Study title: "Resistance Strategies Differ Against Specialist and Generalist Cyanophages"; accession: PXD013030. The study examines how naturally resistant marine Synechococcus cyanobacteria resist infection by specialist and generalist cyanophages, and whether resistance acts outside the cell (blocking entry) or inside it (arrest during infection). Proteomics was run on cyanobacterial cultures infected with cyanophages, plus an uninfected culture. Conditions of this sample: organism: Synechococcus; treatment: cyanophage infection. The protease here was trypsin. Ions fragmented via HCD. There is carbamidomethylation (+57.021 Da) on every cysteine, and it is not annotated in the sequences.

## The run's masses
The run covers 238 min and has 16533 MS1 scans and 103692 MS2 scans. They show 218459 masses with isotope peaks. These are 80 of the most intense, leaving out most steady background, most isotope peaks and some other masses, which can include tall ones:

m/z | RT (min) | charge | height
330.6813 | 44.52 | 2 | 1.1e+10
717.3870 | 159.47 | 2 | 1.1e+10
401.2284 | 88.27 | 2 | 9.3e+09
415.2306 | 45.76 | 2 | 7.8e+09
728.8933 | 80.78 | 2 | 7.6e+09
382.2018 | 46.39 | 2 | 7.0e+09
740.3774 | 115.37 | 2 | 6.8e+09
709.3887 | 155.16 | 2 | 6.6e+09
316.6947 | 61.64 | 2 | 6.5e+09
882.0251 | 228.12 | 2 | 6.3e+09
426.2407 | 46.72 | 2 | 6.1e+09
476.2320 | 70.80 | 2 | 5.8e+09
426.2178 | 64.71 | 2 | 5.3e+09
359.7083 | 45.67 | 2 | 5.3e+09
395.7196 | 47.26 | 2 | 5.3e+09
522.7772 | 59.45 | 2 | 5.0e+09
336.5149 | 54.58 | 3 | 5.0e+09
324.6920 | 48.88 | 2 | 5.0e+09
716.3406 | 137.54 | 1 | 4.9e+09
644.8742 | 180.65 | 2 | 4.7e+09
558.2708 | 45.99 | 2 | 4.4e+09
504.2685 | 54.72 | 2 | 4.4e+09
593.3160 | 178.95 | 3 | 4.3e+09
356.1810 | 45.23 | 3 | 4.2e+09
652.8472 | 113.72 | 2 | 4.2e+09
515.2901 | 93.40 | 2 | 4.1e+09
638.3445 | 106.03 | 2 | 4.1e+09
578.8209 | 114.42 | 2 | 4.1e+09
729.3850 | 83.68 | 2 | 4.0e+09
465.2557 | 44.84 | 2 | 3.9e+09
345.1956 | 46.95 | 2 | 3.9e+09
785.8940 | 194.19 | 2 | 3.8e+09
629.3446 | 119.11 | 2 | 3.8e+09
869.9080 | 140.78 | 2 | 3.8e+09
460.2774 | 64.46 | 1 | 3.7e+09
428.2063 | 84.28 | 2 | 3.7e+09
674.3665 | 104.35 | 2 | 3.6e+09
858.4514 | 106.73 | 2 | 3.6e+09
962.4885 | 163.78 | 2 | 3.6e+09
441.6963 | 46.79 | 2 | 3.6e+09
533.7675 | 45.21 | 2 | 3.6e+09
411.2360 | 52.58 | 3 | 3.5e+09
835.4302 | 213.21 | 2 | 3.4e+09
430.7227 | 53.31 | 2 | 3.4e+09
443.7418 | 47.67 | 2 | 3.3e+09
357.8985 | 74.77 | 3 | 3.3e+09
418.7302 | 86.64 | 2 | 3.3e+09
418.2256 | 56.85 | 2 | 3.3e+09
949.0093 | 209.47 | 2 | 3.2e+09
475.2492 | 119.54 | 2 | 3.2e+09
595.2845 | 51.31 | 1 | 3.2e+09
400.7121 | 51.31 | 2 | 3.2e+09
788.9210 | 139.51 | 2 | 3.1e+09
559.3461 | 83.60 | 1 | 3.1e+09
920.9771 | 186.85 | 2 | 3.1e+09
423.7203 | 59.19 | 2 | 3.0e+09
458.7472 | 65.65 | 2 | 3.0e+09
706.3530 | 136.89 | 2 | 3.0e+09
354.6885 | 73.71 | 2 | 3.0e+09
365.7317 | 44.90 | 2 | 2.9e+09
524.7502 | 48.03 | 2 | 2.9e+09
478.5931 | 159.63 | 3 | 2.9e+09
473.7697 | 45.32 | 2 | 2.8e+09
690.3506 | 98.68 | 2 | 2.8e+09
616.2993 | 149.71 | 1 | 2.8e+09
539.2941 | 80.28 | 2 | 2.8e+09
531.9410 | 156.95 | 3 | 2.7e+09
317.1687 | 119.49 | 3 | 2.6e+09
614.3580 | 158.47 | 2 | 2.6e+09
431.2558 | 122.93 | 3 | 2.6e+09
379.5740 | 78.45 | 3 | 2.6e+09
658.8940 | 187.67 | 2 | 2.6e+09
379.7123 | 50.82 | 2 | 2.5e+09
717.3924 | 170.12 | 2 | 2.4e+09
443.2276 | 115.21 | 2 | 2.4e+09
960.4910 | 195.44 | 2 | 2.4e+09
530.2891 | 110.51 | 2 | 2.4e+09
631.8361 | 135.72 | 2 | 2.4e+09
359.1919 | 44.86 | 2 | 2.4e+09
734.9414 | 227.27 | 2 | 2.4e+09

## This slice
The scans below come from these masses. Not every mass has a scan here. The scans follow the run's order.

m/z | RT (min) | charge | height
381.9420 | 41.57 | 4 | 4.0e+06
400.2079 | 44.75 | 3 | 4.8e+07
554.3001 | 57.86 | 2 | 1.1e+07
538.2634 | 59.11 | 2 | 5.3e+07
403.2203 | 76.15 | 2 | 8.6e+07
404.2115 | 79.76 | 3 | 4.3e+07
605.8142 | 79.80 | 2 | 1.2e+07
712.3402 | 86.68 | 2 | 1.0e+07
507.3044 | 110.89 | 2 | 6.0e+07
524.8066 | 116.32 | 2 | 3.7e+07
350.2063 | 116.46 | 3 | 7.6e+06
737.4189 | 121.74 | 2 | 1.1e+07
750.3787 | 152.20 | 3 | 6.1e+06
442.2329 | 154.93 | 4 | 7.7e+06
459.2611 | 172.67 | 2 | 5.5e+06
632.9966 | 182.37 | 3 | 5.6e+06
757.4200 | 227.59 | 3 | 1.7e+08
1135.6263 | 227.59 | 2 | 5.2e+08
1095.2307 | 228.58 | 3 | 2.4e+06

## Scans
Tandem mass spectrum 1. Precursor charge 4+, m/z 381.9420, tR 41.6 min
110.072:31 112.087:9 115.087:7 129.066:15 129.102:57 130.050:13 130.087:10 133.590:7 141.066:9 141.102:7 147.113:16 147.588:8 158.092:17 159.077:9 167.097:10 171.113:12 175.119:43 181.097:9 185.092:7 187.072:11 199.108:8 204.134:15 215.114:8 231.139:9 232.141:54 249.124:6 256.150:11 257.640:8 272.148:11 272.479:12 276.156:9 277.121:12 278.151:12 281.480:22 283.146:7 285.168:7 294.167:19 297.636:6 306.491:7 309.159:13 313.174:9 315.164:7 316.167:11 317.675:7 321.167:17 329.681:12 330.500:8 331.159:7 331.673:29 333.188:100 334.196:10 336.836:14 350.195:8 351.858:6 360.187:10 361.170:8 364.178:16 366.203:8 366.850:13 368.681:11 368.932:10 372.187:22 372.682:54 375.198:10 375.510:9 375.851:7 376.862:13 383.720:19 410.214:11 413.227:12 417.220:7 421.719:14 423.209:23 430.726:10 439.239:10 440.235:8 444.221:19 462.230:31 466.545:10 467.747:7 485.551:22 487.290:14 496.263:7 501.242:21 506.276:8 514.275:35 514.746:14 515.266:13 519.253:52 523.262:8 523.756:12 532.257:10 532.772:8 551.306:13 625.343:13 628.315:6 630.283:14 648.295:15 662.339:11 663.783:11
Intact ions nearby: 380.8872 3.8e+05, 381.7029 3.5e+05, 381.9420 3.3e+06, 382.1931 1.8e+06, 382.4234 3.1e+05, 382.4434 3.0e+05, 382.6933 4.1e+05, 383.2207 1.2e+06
Best hit: RHEKPTQEGETGR - very high
Peak annotations: imm. H at 110.072 | imm. R-NH3 at 112.087 | b2++ at 147.588 | y1-NH3+ at 158.092 | y3++ at 167.097 | y1+ at 175.119 | y2-NH3+ at 215.114 | y2+ at 232.141 | b4++ at 276.156 | b2+ at 294.167 | y3+ at 333.188 | b6-H2O++ at 366.203 | b3+ at 423.209 | b7-NH3++ at 430.726 | b7++ at 439.239 | y4-H2O+ at 444.221 | y4+ at 462.230 | y5-H2O+ at 501.242 | y5+ at 519.253 | b9-H2O++ at 523.262 | b9-NH3++ at 523.756 | b4+ at 551.306 | y6-H2O+ at 630.283 | y6+ at 648.295

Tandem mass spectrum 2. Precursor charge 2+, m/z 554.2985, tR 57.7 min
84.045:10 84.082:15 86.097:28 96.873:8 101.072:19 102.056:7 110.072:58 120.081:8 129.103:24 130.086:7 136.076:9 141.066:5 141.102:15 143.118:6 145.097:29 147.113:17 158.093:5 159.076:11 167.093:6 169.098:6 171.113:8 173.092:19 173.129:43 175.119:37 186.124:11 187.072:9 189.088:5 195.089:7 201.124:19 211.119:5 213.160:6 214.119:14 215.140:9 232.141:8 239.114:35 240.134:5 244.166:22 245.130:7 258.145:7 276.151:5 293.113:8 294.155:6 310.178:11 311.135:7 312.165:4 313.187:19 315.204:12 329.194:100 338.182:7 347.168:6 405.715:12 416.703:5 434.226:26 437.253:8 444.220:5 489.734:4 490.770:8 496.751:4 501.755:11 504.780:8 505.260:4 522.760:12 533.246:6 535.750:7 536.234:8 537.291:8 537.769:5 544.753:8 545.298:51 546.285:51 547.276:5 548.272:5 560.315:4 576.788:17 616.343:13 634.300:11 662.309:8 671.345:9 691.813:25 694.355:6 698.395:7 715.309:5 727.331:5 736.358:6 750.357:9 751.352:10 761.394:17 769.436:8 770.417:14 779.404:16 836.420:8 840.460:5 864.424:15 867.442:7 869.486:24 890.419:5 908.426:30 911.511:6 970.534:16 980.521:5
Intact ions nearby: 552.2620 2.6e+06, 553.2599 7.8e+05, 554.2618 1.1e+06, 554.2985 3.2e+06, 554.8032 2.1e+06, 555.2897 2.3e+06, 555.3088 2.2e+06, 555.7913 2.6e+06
Best hit: HTVVINDPGR - high; else HTVVLNDPGR - very low
Mass alone cannot separate the I and L versions.
Peak annotations under the best match: imm. L/I at 86.097 | imm. H at 110.072 | y1-NH3+ at 158.093 | y1+ at 175.119 | a2+ at 211.119 | y2+ at 232.141 | b2+ at 239.114 | y3-NH3+ at 312.165 | y3+ at 329.194 | b3+ at 338.182 | b4+ at 437.253 | y4+ at 444.220 | p-H2O++ at 545.298 | y6+ at 671.345 | b7-H2O+ at 761.394 | y7+ at 770.417 | b7+ at 779.404 | y8+ at 869.486 | y9+ at 970.534

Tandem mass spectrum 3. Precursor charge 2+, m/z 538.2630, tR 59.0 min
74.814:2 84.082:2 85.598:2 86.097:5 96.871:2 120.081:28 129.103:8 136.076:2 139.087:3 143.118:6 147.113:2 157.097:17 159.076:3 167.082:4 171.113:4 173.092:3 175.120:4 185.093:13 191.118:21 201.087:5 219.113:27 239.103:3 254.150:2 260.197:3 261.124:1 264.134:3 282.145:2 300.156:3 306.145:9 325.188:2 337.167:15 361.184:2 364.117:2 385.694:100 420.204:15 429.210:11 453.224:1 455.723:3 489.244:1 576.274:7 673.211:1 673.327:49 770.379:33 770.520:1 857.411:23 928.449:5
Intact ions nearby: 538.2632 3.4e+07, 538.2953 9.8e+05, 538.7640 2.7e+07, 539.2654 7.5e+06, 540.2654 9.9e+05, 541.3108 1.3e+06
Best hit: FASPPSQGER - very high
Peak annotations: imm. F at 120.081 | SP-CO internal at 157.097 | AS internal at 159.076 | SP-H2O internal at 167.082 | y1+ at 175.120 | SP internal at 185.093 | a2+ at 191.118 | b2+ at 219.113 | SPP-H2O internal at 264.134 | SPP internal at 282.145 | b3+ at 306.145 | y6++ at 337.167 | y3+ at 361.184 | y7++ at 385.694 | y8-H2O++ at 420.204 | y8++ at 429.210 | y9-H2O++ at 455.723 | y4+ at 489.244 | y5+ at 576.274 | y6+ at 673.327 | y7+ at 770.379 | y8+ at 857.411 | y9+ at 928.449

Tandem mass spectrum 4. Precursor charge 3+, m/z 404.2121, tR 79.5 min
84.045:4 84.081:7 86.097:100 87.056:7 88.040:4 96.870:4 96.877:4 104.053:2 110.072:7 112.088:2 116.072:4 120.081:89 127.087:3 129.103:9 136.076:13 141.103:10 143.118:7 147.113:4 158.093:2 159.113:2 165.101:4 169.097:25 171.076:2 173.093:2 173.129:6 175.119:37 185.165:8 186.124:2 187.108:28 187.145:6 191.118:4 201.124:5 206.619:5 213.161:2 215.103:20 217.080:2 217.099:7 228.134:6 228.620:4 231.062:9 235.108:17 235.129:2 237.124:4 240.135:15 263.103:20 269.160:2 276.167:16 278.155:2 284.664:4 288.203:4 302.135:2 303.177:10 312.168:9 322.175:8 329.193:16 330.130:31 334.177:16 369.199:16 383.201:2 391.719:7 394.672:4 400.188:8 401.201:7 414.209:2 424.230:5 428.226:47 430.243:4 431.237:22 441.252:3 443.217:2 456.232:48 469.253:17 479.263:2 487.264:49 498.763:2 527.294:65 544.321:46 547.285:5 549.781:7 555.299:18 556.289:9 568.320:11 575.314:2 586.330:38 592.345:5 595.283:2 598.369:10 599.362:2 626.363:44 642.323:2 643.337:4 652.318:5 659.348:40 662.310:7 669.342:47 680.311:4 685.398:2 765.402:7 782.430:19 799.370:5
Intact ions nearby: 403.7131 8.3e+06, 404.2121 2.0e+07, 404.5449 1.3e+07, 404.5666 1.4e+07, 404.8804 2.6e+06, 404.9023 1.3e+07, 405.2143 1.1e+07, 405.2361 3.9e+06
Best hit: VDDVINVSGHR - very high
Peak annotations: imm. L/I at 86.097 | imm. N at 87.056 | imm. D at 88.040 | imm. H at 110.072 | imm. R-NH3 at 112.088 | y1-NH3+ at 158.093 | y1+ at 175.119 | a2+ at 187.108 | b2+ at 215.103 | y4++ at 228.620 | y5++ at 278.155 | a3+ at 302.135 | b3+ at 330.130 | y3+ at 369.199 | y7-NH3++ at 383.201 | y7++ at 391.719 | y8++ at 441.252 | DDVI internal at 443.217 | y4+ at 456.232 | y9++ at 498.763 | y5+ at 555.299 | y6-NH3+ at 652.318 | y6+ at 669.342 | y7-NH3+ at 765.402 | y7+ at 782.430
Probably mixed in: RGVDVVVGTPGR [z=3] - y3+ at 329.193 | b4+ at 428.226 | y4+ at 430.243 | y5+ at 487.264 | b5+ at 527.294 | y6+ at 586.330 | b6+ at 626.363 | y7+ at 685.398

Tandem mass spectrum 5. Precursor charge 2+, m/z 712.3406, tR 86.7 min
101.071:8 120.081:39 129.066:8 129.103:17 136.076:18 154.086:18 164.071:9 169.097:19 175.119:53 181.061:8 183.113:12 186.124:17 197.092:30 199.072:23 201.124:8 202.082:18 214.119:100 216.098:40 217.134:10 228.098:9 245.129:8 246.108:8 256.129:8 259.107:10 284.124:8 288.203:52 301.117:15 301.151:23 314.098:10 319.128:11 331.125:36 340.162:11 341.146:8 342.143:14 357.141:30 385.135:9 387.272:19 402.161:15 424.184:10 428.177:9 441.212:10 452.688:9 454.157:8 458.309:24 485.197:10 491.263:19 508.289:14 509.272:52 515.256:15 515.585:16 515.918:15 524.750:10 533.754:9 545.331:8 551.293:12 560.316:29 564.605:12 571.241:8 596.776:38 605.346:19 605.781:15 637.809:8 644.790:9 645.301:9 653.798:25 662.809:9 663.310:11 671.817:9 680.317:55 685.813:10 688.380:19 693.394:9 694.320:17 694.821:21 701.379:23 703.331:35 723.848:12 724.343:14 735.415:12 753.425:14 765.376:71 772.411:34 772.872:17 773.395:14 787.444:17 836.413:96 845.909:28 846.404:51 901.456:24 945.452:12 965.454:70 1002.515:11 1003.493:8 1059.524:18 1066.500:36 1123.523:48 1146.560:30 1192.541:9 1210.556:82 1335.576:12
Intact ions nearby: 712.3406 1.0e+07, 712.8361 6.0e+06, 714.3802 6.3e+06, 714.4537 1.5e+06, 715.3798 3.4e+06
Best hit: VNSGTEACM(ox)AVLR - very high
Peak annotations: y1+ at 175.119 | a2+ at 186.124 | b2-NH3+ at 197.092 | NS internal at 202.082 | b2+ at 214.119 | SGT-H2O internal at 228.098 | SGT internal at 246.108 | b3-NH3+ at 284.124 | y2+ at 288.203 | b3+ at 301.151 | b4-H2O+ at 340.162 | b4-NH3+ at 341.146 | y3+ at 387.272 | b5-H2O+ at 441.212 | y4+ at 458.309 | y9-H2O++ at 524.750 | y9++ at 533.754 | b6-NH3+ at 571.241 | y11-H2O++ at 596.776 | y5+ at 605.346 | y11++ at 605.781 | y12-H2O++ at 653.798 | y12++ at 662.809 | y12++ 13C at 663.310 | y6-CH4SO+ at 701.379 | p-H2O++ at 703.331 | y6+ at 765.376 | y7-CH4SO+ at 772.411 | y7+ at 836.413 | y8-CH4SO+ at 901.456 | y8+ at 965.454 | y10-CH4SO+ at 1059.524 | y9+ at 1066.500 | y10+ at 1123.523 | y11-CH4SO+ at 1146.560 | y11-H2O+ at 1192.541 | y11+ at 1210.556

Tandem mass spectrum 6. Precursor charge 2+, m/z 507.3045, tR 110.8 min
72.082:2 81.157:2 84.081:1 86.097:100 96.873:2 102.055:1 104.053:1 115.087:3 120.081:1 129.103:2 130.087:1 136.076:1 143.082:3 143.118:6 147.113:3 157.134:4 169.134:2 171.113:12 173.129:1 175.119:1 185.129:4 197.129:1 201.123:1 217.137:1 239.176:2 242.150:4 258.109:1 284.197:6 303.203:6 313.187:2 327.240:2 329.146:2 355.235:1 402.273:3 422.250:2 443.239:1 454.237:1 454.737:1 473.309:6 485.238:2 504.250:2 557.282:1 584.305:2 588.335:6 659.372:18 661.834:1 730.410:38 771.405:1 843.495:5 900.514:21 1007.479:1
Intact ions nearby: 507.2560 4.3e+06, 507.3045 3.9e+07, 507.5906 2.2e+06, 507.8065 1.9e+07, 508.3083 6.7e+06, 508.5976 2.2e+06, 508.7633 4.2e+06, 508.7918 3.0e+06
Best hit: IGIAADAVGVK - very high
Peak annotations: imm. V at 72.082 | imm. K-NH3 at 84.081 | imm. L/I at 86.097 | AA-CO internal at 115.087 | y1-H2O+ at 129.103 | y1-NH3+ at 130.087 | AA internal at 143.082 | a2+ at 143.118 | y1+ at 147.113 | IA-CO internal at 157.134 | b2+ at 171.113 | IA internal at 185.129 | GIA internal at 242.150 | AAD internal at 258.109 | b3+ at 284.197 | y3+ at 303.203 | GIAA internal at 313.187 | a4+ at 327.240 | AADA internal at 329.146 | b4+ at 355.235 | y4+ at 402.273 | y9++ at 422.250 | y5+ at 473.309 | y6+ at 588.335 | y7+ at 659.372 | y8+ at 730.410 | y9+ at 843.495 | y10+ at 900.514

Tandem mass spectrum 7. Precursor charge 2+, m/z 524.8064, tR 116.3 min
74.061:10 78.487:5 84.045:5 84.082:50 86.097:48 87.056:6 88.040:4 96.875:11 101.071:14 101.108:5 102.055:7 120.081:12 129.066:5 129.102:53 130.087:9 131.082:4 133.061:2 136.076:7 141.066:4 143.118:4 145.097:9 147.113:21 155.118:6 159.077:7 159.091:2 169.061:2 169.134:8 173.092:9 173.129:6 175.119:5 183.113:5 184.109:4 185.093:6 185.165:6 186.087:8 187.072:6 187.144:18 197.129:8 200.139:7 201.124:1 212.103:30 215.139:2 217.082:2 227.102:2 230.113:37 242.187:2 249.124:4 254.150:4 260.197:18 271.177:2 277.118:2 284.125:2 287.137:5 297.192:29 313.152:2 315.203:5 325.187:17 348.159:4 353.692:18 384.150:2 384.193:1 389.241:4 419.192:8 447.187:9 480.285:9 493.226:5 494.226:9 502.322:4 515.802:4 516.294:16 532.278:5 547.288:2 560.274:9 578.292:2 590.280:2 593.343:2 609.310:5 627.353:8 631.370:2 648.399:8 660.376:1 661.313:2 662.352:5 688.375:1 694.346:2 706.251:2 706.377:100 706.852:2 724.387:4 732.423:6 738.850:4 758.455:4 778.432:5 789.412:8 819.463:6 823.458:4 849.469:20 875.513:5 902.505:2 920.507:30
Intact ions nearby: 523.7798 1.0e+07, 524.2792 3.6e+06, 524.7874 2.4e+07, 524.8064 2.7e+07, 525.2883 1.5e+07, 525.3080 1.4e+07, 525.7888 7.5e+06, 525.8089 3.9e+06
Best hit: KAAFEIELK - very high
Peak annotations: imm. E-H2O at 84.045 | imm. K-NH3 at 84.082 | imm. L/I at 86.097 | a1+ at 101.108 | imm. E at 102.055 | imm. F at 120.081 | y1-H2O+ at 129.102 | y1-NH3+ at 130.087 | y1+ at 147.113 | b2-NH3+ at 183.113 | b2+ at 200.139 | y2-H2O+ at 242.187 | b3-NH3+ at 254.150 | y2+ at 260.197 | b3+ at 271.177 | AFE internal at 348.159 | y3+ at 389.241 | AAFE internal at 419.192 | y4+ at 502.322 | p-H2O++ at 515.802 | p-NH3++ at 516.294 | b5+ at 547.288 | y5+ at 631.370 | b6+ at 660.376 | y6+ at 778.432 | b7+ at 789.412 | y7+ at 849.469 | b8+ at 902.505 | y8+ at 920.507
Probably mixed in: GATIPEGYLK [z=2] - b2+ at 129.066 | b3+ at 230.113 | y4+ at 480.285 | y6+ at 706.377 | y7+ at 819.463

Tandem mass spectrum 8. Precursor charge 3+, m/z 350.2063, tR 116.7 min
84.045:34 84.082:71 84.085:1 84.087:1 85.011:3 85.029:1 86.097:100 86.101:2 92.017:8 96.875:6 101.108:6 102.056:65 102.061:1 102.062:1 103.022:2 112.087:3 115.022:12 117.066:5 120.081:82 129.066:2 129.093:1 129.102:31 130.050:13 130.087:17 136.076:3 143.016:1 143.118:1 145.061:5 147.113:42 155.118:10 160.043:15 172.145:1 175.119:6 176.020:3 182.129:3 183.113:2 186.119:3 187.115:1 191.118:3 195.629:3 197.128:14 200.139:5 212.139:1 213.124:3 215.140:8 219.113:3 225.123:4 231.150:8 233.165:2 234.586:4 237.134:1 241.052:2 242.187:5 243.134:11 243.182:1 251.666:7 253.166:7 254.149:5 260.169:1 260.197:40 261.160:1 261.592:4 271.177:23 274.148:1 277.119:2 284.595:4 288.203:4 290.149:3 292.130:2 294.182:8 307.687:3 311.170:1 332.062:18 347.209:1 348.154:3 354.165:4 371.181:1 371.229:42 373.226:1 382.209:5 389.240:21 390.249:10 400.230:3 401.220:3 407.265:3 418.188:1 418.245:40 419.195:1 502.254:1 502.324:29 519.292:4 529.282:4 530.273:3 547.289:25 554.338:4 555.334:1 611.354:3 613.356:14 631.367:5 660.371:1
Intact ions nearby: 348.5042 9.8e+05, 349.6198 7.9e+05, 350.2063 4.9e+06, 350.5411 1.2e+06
The same neutral mass as scan 7, in a different charge state and at about the same time. The peaks in common include that scan's b3+, b5+, b6+, y1+, y2+, y3+, y4+ and y5+.
Best hit: KAAFEIELK - very high
Peak annotations: imm. E-H2O at 84.045 | imm. K-NH3 at 84.082 | imm. L/I at 86.097 | a1+ at 101.108 | imm. E at 102.056 | imm. F at 120.081 | y1-H2O+ at 129.102 | y1-NH3+ at 130.087 | y1+ at 147.113 | a2+ at 172.145 | b2-H2O+ at 182.129 | b2-NH3+ at 183.113 | y3-H2O++ at 186.119 | AF-CO internal at 191.118 | b2+ at 200.139 | EI-CO internal at 215.140 | AF internal at 219.113 | EI-H2O internal at 225.123 | y2-H2O+ at 242.187 | EI internal at 243.134 | a3+ at 243.182 | y4++ at 251.666 | b3-H2O+ at 253.166 | b3-NH3+ at 254.149 | y2+ at 260.197 | b3+ at 271.177 | b5++ at 274.148 | FE internal at 277.119 | AAF internal at 290.149 | AFE internal at 348.154 | y3-H2O+ at 371.229 | y3+ at 389.240 | a4+ at 390.249 | b4-H2O+ at 400.230 | b4-NH3+ at 401.220 | b4+ at 418.245 | AAFE internal at 419.195 | y4+ at 502.324 | a5+ at 519.292 | b5-H2O+ at 529.282 | b5+ at 547.289 | y5-H2O+ at 613.356 | y5+ at 631.367 | b6+ at 660.371

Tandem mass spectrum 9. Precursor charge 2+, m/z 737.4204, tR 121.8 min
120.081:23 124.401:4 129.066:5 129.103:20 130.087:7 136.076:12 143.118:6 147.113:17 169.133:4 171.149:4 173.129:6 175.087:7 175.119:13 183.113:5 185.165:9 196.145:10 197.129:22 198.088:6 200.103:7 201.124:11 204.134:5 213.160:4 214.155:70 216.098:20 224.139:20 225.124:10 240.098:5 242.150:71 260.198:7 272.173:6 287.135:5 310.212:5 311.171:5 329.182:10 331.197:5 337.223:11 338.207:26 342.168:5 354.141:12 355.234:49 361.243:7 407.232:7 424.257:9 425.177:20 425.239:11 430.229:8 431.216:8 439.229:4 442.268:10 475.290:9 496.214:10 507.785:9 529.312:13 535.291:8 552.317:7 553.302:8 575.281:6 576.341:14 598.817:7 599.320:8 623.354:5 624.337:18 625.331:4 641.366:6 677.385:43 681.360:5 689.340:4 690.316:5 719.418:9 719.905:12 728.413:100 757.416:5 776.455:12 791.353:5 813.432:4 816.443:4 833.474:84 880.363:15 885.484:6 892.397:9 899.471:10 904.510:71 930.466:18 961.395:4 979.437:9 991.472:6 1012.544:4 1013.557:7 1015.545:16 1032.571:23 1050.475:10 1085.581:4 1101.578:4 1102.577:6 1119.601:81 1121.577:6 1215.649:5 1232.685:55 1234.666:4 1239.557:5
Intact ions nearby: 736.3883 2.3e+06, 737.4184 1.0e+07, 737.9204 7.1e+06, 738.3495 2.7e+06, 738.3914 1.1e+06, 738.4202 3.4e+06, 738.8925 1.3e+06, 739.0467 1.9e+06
Best hit: QLLSQAGVTTNTLK - very high
Peak annotations: AG internal at 129.066 | y1-H2O+ at 129.103 | y1-NH3+ at 130.087 | y1+ at 147.113 | LS-CO internal at 173.129 | LS-H2O internal at 183.113 | SQ-H2O internal at 198.088 | QA internal at 200.103 | LS internal at 201.124 | a2+ at 214.155 | SQ internal at 216.098 | b2-H2O+ at 224.139 | b2-NH3+ at 225.124 | b2+ at 242.150 | y2+ at 260.198 | SQA internal at 287.135 | LSQ-H2O internal at 311.171 | LSQ internal at 329.182 | b3-H2O+ at 337.223 | b3-NH3+ at 338.207 | b3+ at 355.234 | y3+ at 361.243 | b4-H2O+ at 424.257 | b4-NH3+ at 425.239 | TNTL internal at 430.229 | b4+ at 442.268 | y4+ at 475.290 | y10-H2O++ at 507.785 | b5-H2O+ at 552.317 | b5-NH3+ at 553.302 | y5+ at 576.341 | b6-H2O+ at 623.354 | b6-NH3+ at 624.337 | b6+ at 641.366 | y6+ at 677.385 | b7-NH3+ at 681.360 | p-H2O++ at 728.413 | y7+ at 776.455 | y8-NH3+ at 816.443 | y8+ at 833.474 | y9+ at 904.510 | y10-NH3+ at 1015.545 | y10+ at 1032.571 | y11-NH3+ at 1102.577 | y11+ at 1119.601 | y12+ at 1232.685

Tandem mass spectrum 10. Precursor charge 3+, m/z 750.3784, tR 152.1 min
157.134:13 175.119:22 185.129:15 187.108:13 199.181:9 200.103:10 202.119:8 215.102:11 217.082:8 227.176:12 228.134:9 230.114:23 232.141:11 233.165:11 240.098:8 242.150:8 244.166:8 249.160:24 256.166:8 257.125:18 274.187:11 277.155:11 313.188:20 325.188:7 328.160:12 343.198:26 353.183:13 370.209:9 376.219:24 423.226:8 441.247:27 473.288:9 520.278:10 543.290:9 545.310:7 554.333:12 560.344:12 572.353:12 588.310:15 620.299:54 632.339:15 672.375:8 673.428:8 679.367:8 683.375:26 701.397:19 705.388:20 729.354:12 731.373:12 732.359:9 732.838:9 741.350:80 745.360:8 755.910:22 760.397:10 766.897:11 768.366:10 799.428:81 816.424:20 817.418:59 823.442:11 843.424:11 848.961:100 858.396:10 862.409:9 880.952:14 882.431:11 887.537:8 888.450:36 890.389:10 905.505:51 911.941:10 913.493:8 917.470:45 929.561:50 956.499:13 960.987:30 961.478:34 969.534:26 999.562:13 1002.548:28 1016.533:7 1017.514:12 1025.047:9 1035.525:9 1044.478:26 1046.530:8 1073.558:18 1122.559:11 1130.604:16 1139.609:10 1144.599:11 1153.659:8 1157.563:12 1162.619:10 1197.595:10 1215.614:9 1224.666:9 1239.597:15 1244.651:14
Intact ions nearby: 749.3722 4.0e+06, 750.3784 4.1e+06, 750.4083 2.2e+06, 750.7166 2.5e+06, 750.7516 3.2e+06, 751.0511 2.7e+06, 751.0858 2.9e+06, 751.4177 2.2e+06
Best hit: LYPANATTNSAAGVTDLDQIGR isolated at M+1 - high; else LYPAN(deam)ATTNSAAGVTDLDQIGR - very low; else LYPANATTN(deam)SAAGVTDLDQIGR - very low
Either deamidation, or the instrument picked a heavier isotope.
Peak annotations under the best match: y1+ at 175.119 | y2+ at 232.141 | a2+ at 249.160 | b2+ at 277.155 | y4+ at 473.288 | y5+ at 588.310 | y6+ at 701.397 | b7+ at 731.373 | y7+ at 816.424 | y8+ at 917.470 | y9+ at 1016.533 | y10+ at 1073.558 | y11+ at 1144.599 | b12-H2O+ at 1157.563

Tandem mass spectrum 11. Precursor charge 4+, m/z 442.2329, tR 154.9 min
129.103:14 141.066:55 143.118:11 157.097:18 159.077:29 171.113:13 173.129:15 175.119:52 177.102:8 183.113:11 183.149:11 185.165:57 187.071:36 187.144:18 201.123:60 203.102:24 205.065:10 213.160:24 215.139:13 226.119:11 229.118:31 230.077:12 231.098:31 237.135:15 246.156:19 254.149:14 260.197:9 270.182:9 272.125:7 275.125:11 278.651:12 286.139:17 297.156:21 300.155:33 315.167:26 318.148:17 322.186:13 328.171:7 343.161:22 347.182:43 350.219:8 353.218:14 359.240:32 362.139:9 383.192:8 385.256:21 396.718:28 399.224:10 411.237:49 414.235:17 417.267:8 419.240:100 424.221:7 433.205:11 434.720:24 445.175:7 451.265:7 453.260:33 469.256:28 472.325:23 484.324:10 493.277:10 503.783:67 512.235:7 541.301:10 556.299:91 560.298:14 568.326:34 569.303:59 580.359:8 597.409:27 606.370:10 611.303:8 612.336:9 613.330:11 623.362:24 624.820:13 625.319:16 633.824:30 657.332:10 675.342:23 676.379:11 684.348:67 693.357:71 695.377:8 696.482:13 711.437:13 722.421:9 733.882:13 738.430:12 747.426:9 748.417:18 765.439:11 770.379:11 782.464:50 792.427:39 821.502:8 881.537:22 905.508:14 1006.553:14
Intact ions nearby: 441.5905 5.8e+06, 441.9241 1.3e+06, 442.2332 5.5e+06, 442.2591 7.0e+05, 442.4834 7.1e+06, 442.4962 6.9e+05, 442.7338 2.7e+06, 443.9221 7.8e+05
Best hit: ADLVTEMTLVHHPFR - very high
Peak annotations: a2+ at 159.077 | VT-CO internal at 173.129 | y1+ at 175.119 | VT-H2O internal at 183.113 | LV-CO internal at 185.165 | b2+ at 187.071 | TL-CO internal at 187.144 | VT internal at 201.123 | TE-CO internal at 203.102 | LV internal at 213.160 | TL internal at 215.139 | DL internal at 229.118 | TE internal at 231.098 | VH internal at 237.135 | HH internal at 275.125 | y4++ at 278.651 | b3+ at 300.155 | y2+ at 322.186 | y5++ at 347.182 | LVH internal at 350.219 | TEM internal at 362.139 | y6++ at 396.718 | b4+ at 399.224 | y3+ at 419.240 | TLVH internal at 451.265 | y7++ at 453.260 | y8++ at 503.783 | y4+ at 556.299 | y9-H2O++ at 560.298 | y9++ at 569.303 | b6-H2O+ at 611.303 | y10-H2O++ at 624.820 | y10-H2O++ 13C at 625.319 | y10++ at 633.824 | y11-H2O++ at 675.342 | y11++ at 684.348 | y5+ at 693.357 | y12++ at 733.882 | y6+ at 792.427 | y7+ at 905.508 | y8+ at 1006.553

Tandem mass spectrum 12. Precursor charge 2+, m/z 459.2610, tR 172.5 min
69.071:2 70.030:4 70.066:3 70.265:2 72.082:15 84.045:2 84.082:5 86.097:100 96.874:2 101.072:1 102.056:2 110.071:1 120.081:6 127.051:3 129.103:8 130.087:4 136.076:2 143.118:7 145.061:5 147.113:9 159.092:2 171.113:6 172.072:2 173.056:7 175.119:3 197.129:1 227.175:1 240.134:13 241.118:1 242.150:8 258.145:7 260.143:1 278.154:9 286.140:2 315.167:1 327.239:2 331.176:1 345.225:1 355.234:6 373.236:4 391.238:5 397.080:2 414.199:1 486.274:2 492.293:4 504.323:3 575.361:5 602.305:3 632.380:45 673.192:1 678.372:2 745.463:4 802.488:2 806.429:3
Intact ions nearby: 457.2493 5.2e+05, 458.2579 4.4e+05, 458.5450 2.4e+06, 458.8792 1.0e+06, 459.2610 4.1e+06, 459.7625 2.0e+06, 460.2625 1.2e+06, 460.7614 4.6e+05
Best hit: N(deam)GIGALLMK - very high
Peak annotations: imm. K-NH3 at 84.082 | imm. L/I at 86.097 | y1-H2O+ at 129.103 | y1-NH3+ at 130.087 | GI-CO internal at 143.118 | a2+ at 145.061 | y1+ at 147.113 | GI internal at 171.113 | b2+ at 173.056 | LL internal at 227.175 | IGA internal at 242.150 | a3+ at 258.145 | y2-H2O+ at 260.143 | y2+ at 278.154 | b3+ at 286.140 | IGAL internal at 355.234 | y7++ at 373.236 | y3+ at 391.238 | b5+ at 414.199 | y4+ at 504.323 | y5+ at 575.361 | y6+ at 632.380 | y7+ at 745.463 | y8+ at 802.488

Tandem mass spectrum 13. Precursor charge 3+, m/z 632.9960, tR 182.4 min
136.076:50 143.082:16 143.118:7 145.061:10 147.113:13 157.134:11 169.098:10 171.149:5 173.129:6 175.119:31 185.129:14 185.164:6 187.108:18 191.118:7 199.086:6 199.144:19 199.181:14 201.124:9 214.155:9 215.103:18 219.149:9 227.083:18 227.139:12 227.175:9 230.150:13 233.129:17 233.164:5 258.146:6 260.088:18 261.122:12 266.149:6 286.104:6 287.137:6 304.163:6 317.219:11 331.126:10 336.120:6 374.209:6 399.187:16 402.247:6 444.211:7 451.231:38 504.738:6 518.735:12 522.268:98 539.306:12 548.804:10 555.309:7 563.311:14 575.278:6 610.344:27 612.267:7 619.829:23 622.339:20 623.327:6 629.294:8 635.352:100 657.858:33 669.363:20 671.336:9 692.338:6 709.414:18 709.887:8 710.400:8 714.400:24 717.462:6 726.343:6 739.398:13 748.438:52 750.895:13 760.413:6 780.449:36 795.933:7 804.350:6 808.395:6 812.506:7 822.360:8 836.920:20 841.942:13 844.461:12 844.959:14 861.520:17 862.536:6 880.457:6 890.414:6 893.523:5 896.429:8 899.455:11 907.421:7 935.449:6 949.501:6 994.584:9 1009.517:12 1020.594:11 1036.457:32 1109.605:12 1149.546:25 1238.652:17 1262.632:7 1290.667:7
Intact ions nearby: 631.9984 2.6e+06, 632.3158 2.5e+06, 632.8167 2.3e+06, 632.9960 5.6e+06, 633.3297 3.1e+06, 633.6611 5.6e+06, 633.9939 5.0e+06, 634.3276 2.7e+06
Best hit: VDYTKGNEELLLAFER - very high
Peak annotations: imm. Y at 136.076 | y1+ at 175.119 | a2+ at 187.108 | b2+ at 215.103 | y2-NH3+ at 287.137 | y2+ at 304.163 | y3+ at 451.231 | b9++ at 518.735 | y4+ at 522.268 | b10++ at 575.278 | y5+ at 635.352 | y12++ at 709.887 | y6+ at 748.438 | y13++ at 760.413 | y14++ at 841.942 | y7+ at 861.520 | y15++ at 899.455 | b8+ at 907.421 | b9+ at 1036.457 | b10+ at 1149.546 | b11+ at 1262.632 | y11+ at 1290.667

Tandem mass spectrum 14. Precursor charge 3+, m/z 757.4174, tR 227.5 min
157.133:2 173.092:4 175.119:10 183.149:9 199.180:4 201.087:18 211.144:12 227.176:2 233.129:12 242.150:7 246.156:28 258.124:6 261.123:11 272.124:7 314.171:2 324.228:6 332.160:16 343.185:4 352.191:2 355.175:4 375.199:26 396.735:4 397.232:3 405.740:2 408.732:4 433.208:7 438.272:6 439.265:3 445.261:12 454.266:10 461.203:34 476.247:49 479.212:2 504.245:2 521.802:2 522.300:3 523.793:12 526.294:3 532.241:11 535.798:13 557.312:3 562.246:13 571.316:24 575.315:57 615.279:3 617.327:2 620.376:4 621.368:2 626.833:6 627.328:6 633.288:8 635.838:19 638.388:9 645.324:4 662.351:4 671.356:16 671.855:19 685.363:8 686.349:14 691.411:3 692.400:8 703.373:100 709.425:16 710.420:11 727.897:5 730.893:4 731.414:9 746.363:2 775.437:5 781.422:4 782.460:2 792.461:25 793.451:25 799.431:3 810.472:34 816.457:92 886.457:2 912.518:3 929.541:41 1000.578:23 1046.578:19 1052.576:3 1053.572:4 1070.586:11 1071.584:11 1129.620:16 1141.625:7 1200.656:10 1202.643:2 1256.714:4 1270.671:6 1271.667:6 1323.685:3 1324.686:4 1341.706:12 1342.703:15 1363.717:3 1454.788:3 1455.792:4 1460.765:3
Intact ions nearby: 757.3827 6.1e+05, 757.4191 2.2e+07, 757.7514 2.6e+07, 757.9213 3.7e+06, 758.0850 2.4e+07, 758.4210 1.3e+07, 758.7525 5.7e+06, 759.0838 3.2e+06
Best hit: PLLNSLATPYAEALLQVTEAR - very high
Peak annotations: AT internal at 173.092 | y1+ at 175.119 | a2+ at 183.149 | LL-CO internal at 199.180 | AE internal at 201.087 | b2+ at 211.144 | LL internal at 227.176 | PY-CO internal at 233.129 | LQ internal at 242.150 | y2+ at 246.156 | PY internal at 261.123 | AEA internal at 272.124 | EAL internal at 314.171 | b3+ at 324.228 | PYA internal at 332.160 | y6-H2O++ at 343.185 | y6++ at 352.191 | y3+ at 375.199 | y7++ at 408.732 | ATPY internal at 433.208 | b4+ at 438.272 | PYAE internal at 461.203 | y4+ at 476.247 | PYAEA internal at 532.241 | y5+ at 575.315 | b6-H2O+ at 620.376 | b6+ at 638.388 | PYAEAL internal at 645.324 | y6-H2O+ at 685.363 | y6-NH3+ at 686.349 | b7-H2O+ at 691.411 | b7-NH3+ at 692.400 | y6+ at 703.373 | b7+ at 709.425 | y13++ at 730.893 | y14++ at 781.422 | b8-H2O+ at 792.461 | b8-NH3+ at 793.451 | y7-NH3+ at 799.431 | b8+ at 810.472 | y7+ at 816.457 | y8-NH3+ at 912.518 | y8+ at 929.541 | y9+ at 1000.578 | b10-H2O+ at 1052.576 | b10-H2O+ 13C at 1053.572 | b10+ at 1070.586 | b10+ 13C at 1071.584 | y10+ at 1129.620 | b11+ at 1141.625 | y11+ at 1200.656 | b12+ at 1270.671 | b12+ 13C at 1271.667 | b13-H2O+ at 1323.685 | b13-NH3+ at 1324.686 | b13+ at 1341.706 | b13+ 13C at 1342.703 | y12+ at 1363.717 | b14+ at 1454.788 | b14+ 13C at 1455.792 | y13+ at 1460.765

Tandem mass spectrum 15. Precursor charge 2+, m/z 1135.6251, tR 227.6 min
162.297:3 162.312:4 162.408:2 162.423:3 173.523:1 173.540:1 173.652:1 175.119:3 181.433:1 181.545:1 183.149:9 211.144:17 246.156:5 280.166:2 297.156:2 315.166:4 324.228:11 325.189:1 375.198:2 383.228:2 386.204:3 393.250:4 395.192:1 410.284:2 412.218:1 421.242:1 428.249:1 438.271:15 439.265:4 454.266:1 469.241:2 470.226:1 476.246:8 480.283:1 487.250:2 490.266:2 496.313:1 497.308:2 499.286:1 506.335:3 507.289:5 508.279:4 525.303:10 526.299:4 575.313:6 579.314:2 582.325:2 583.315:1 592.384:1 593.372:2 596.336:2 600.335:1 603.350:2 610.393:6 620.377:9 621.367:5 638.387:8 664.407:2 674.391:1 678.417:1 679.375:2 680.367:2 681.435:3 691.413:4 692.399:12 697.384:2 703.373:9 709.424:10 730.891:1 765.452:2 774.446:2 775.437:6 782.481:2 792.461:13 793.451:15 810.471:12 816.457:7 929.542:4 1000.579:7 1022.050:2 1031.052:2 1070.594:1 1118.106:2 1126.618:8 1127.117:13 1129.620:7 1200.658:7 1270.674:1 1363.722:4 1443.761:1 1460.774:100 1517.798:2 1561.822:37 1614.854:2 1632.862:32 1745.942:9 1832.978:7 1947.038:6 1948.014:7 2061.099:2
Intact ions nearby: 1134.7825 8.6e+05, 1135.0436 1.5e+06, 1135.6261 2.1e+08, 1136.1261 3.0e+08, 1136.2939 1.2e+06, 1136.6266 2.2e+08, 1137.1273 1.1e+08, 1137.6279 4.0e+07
The same neutral mass as scan 14, in a different charge state and at about the same time. The peaks in common include scan 14's y7+, y8+, y9+, y10+, y11+, y12+, y13+ and y13++.
Best hit: PLLNSLATPYAEALLQVTEAR - very high
Peak annotations: y1+ at 175.119 | a2+ at 183.149 | b2+ at 211.144 | y2+ at 246.156 | LNS-H2O internal at 297.156 | LNS internal at 315.166 | b3+ at 324.228 | y3+ at 375.198 | LATP internal at 383.228 | NSLA internal at 386.204 | b4-NH3+ at 421.242 | LLNS internal at 428.249 | b4+ at 438.271 | y4+ at 476.246 | a5+ at 497.308 | b5-H2O+ at 507.289 | b5-NH3+ at 508.279 | b5+ at 525.303 | y5+ at 575.313 | a6+ at 610.393 | b6-H2O+ at 620.377 | b6+ at 638.387 | b7-H2O+ at 691.413 | b7-NH3+ at 692.399 | y6+ at 703.373 | b7+ at 709.424 | y13++ at 730.891 | a8+ at 782.481 | b8-H2O+ at 792.461 | b8-NH3+ at 793.451 | b8+ at 810.471 | y7+ at 816.457 | y8+ at 929.542 | y9+ at 1000.579 | y19-NH3++ at 1022.050 | b10+ at 1070.594 | p-H2O++ at 1126.618 | p-NH3++ at 1127.117 | y10+ at 1129.620 | y11+ at 1200.658 | b12+ at 1270.674 | y12+ at 1363.722 | y13+ at 1460.774 | y14+ at 1561.822 | y15-H2O+ at 1614.854 | y15+ at 1632.862 | y16+ at 1745.942 | y17+ at 1832.978

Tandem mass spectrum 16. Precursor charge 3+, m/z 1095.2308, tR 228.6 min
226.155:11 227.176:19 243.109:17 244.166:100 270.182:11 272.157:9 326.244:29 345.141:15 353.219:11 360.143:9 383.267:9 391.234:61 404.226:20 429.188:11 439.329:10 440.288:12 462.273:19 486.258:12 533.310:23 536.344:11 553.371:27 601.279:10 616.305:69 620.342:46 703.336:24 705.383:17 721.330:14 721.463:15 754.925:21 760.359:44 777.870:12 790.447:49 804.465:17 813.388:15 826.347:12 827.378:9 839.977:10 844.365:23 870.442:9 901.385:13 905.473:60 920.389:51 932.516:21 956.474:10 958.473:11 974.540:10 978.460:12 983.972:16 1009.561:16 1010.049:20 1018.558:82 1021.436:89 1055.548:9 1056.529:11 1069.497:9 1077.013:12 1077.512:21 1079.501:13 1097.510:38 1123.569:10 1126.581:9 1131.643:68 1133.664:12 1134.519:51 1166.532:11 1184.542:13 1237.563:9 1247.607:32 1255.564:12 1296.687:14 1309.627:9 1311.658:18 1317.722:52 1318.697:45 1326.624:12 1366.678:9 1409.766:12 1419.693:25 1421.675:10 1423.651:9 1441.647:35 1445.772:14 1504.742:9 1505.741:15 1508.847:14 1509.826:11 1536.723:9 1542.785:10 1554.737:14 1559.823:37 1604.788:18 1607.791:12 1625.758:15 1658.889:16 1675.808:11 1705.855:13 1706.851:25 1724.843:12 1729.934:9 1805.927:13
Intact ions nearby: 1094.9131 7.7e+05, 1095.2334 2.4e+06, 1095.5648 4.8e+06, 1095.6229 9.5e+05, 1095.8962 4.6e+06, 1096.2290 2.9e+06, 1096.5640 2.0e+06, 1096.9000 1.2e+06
Best hit: ALSVDDGGEGPVSAADLAVNQWLLDGLSAAFPK - high
Peak annotations: y2-H2O+ at 226.155 | LL internal at 227.176 | NQ internal at 243.109 | y2+ at 244.166 | b3+ at 272.157 | SAAD internal at 345.141 | b4-H2O+ at 353.219 | y3+ at 391.234 | NQW internal at 429.188 | y4+ at 462.273 | b5+ at 486.258 | y5+ at 533.310 | b6+ at 601.279 | y6+ at 620.342 | y8+ at 790.447 | b9-H2O+ at 826.347 | b9+ at 844.365 | b10+ at 901.385 | y9+ at 905.473 | y10+ at 1018.558 | b12-H2O+ at 1079.501 | b12+ at 1097.510 | y11+ at 1131.643 | b13-H2O+ at 1166.532 | b13+ at 1184.542 | b14-H2O+ at 1237.563 | b14+ at 1255.564 | y12+ at 1317.722 | b15+ at 1326.624 | b16-H2O+ at 1423.651 | b16+ at 1441.647 | y13+ at 1445.772 | b17-H2O+ at 1536.723 | y14-NH3+ at 1542.785 | b17+ at 1554.737 | y14+ at 1559.823 | b18+ at 1625.758 | y15+ at 1658.889 | b19-H2O+ at 1706.851 | b19+ at 1724.843 | y16+ at 1729.934

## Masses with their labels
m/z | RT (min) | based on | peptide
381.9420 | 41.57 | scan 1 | RHEKPTQEGETGR
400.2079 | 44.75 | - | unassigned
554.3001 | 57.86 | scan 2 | HTVVINDPGR
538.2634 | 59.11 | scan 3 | FASPPSQGER
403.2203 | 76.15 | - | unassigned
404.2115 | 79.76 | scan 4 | VDDVINVSGHR
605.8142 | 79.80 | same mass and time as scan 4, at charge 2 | VDDVINVSGHR
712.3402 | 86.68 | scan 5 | VNSGTEACM(ox)AVLR
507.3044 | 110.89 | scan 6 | IGIAADAVGVK
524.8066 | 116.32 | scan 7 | KAAFEIELK
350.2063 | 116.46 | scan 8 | KAAFEIELK
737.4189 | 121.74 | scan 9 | QLLSQAGVTTNTLK
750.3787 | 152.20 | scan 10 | LYPANATTNSAAGVTDLDQIGR isolated at M+1
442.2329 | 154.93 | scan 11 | ADLVTEMTLVHHPFR
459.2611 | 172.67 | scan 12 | N(deam)GIGALLMK
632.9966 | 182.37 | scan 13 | VDYTKGNEELLLAFER
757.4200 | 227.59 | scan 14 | PLLNSLATPYAEALLQVTEAR
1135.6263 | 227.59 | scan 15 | PLLNSLATPYAEALLQVTEAR
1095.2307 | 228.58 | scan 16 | ALSVDDGGEGPVSAADLAVNQWLLDGLSAAFPK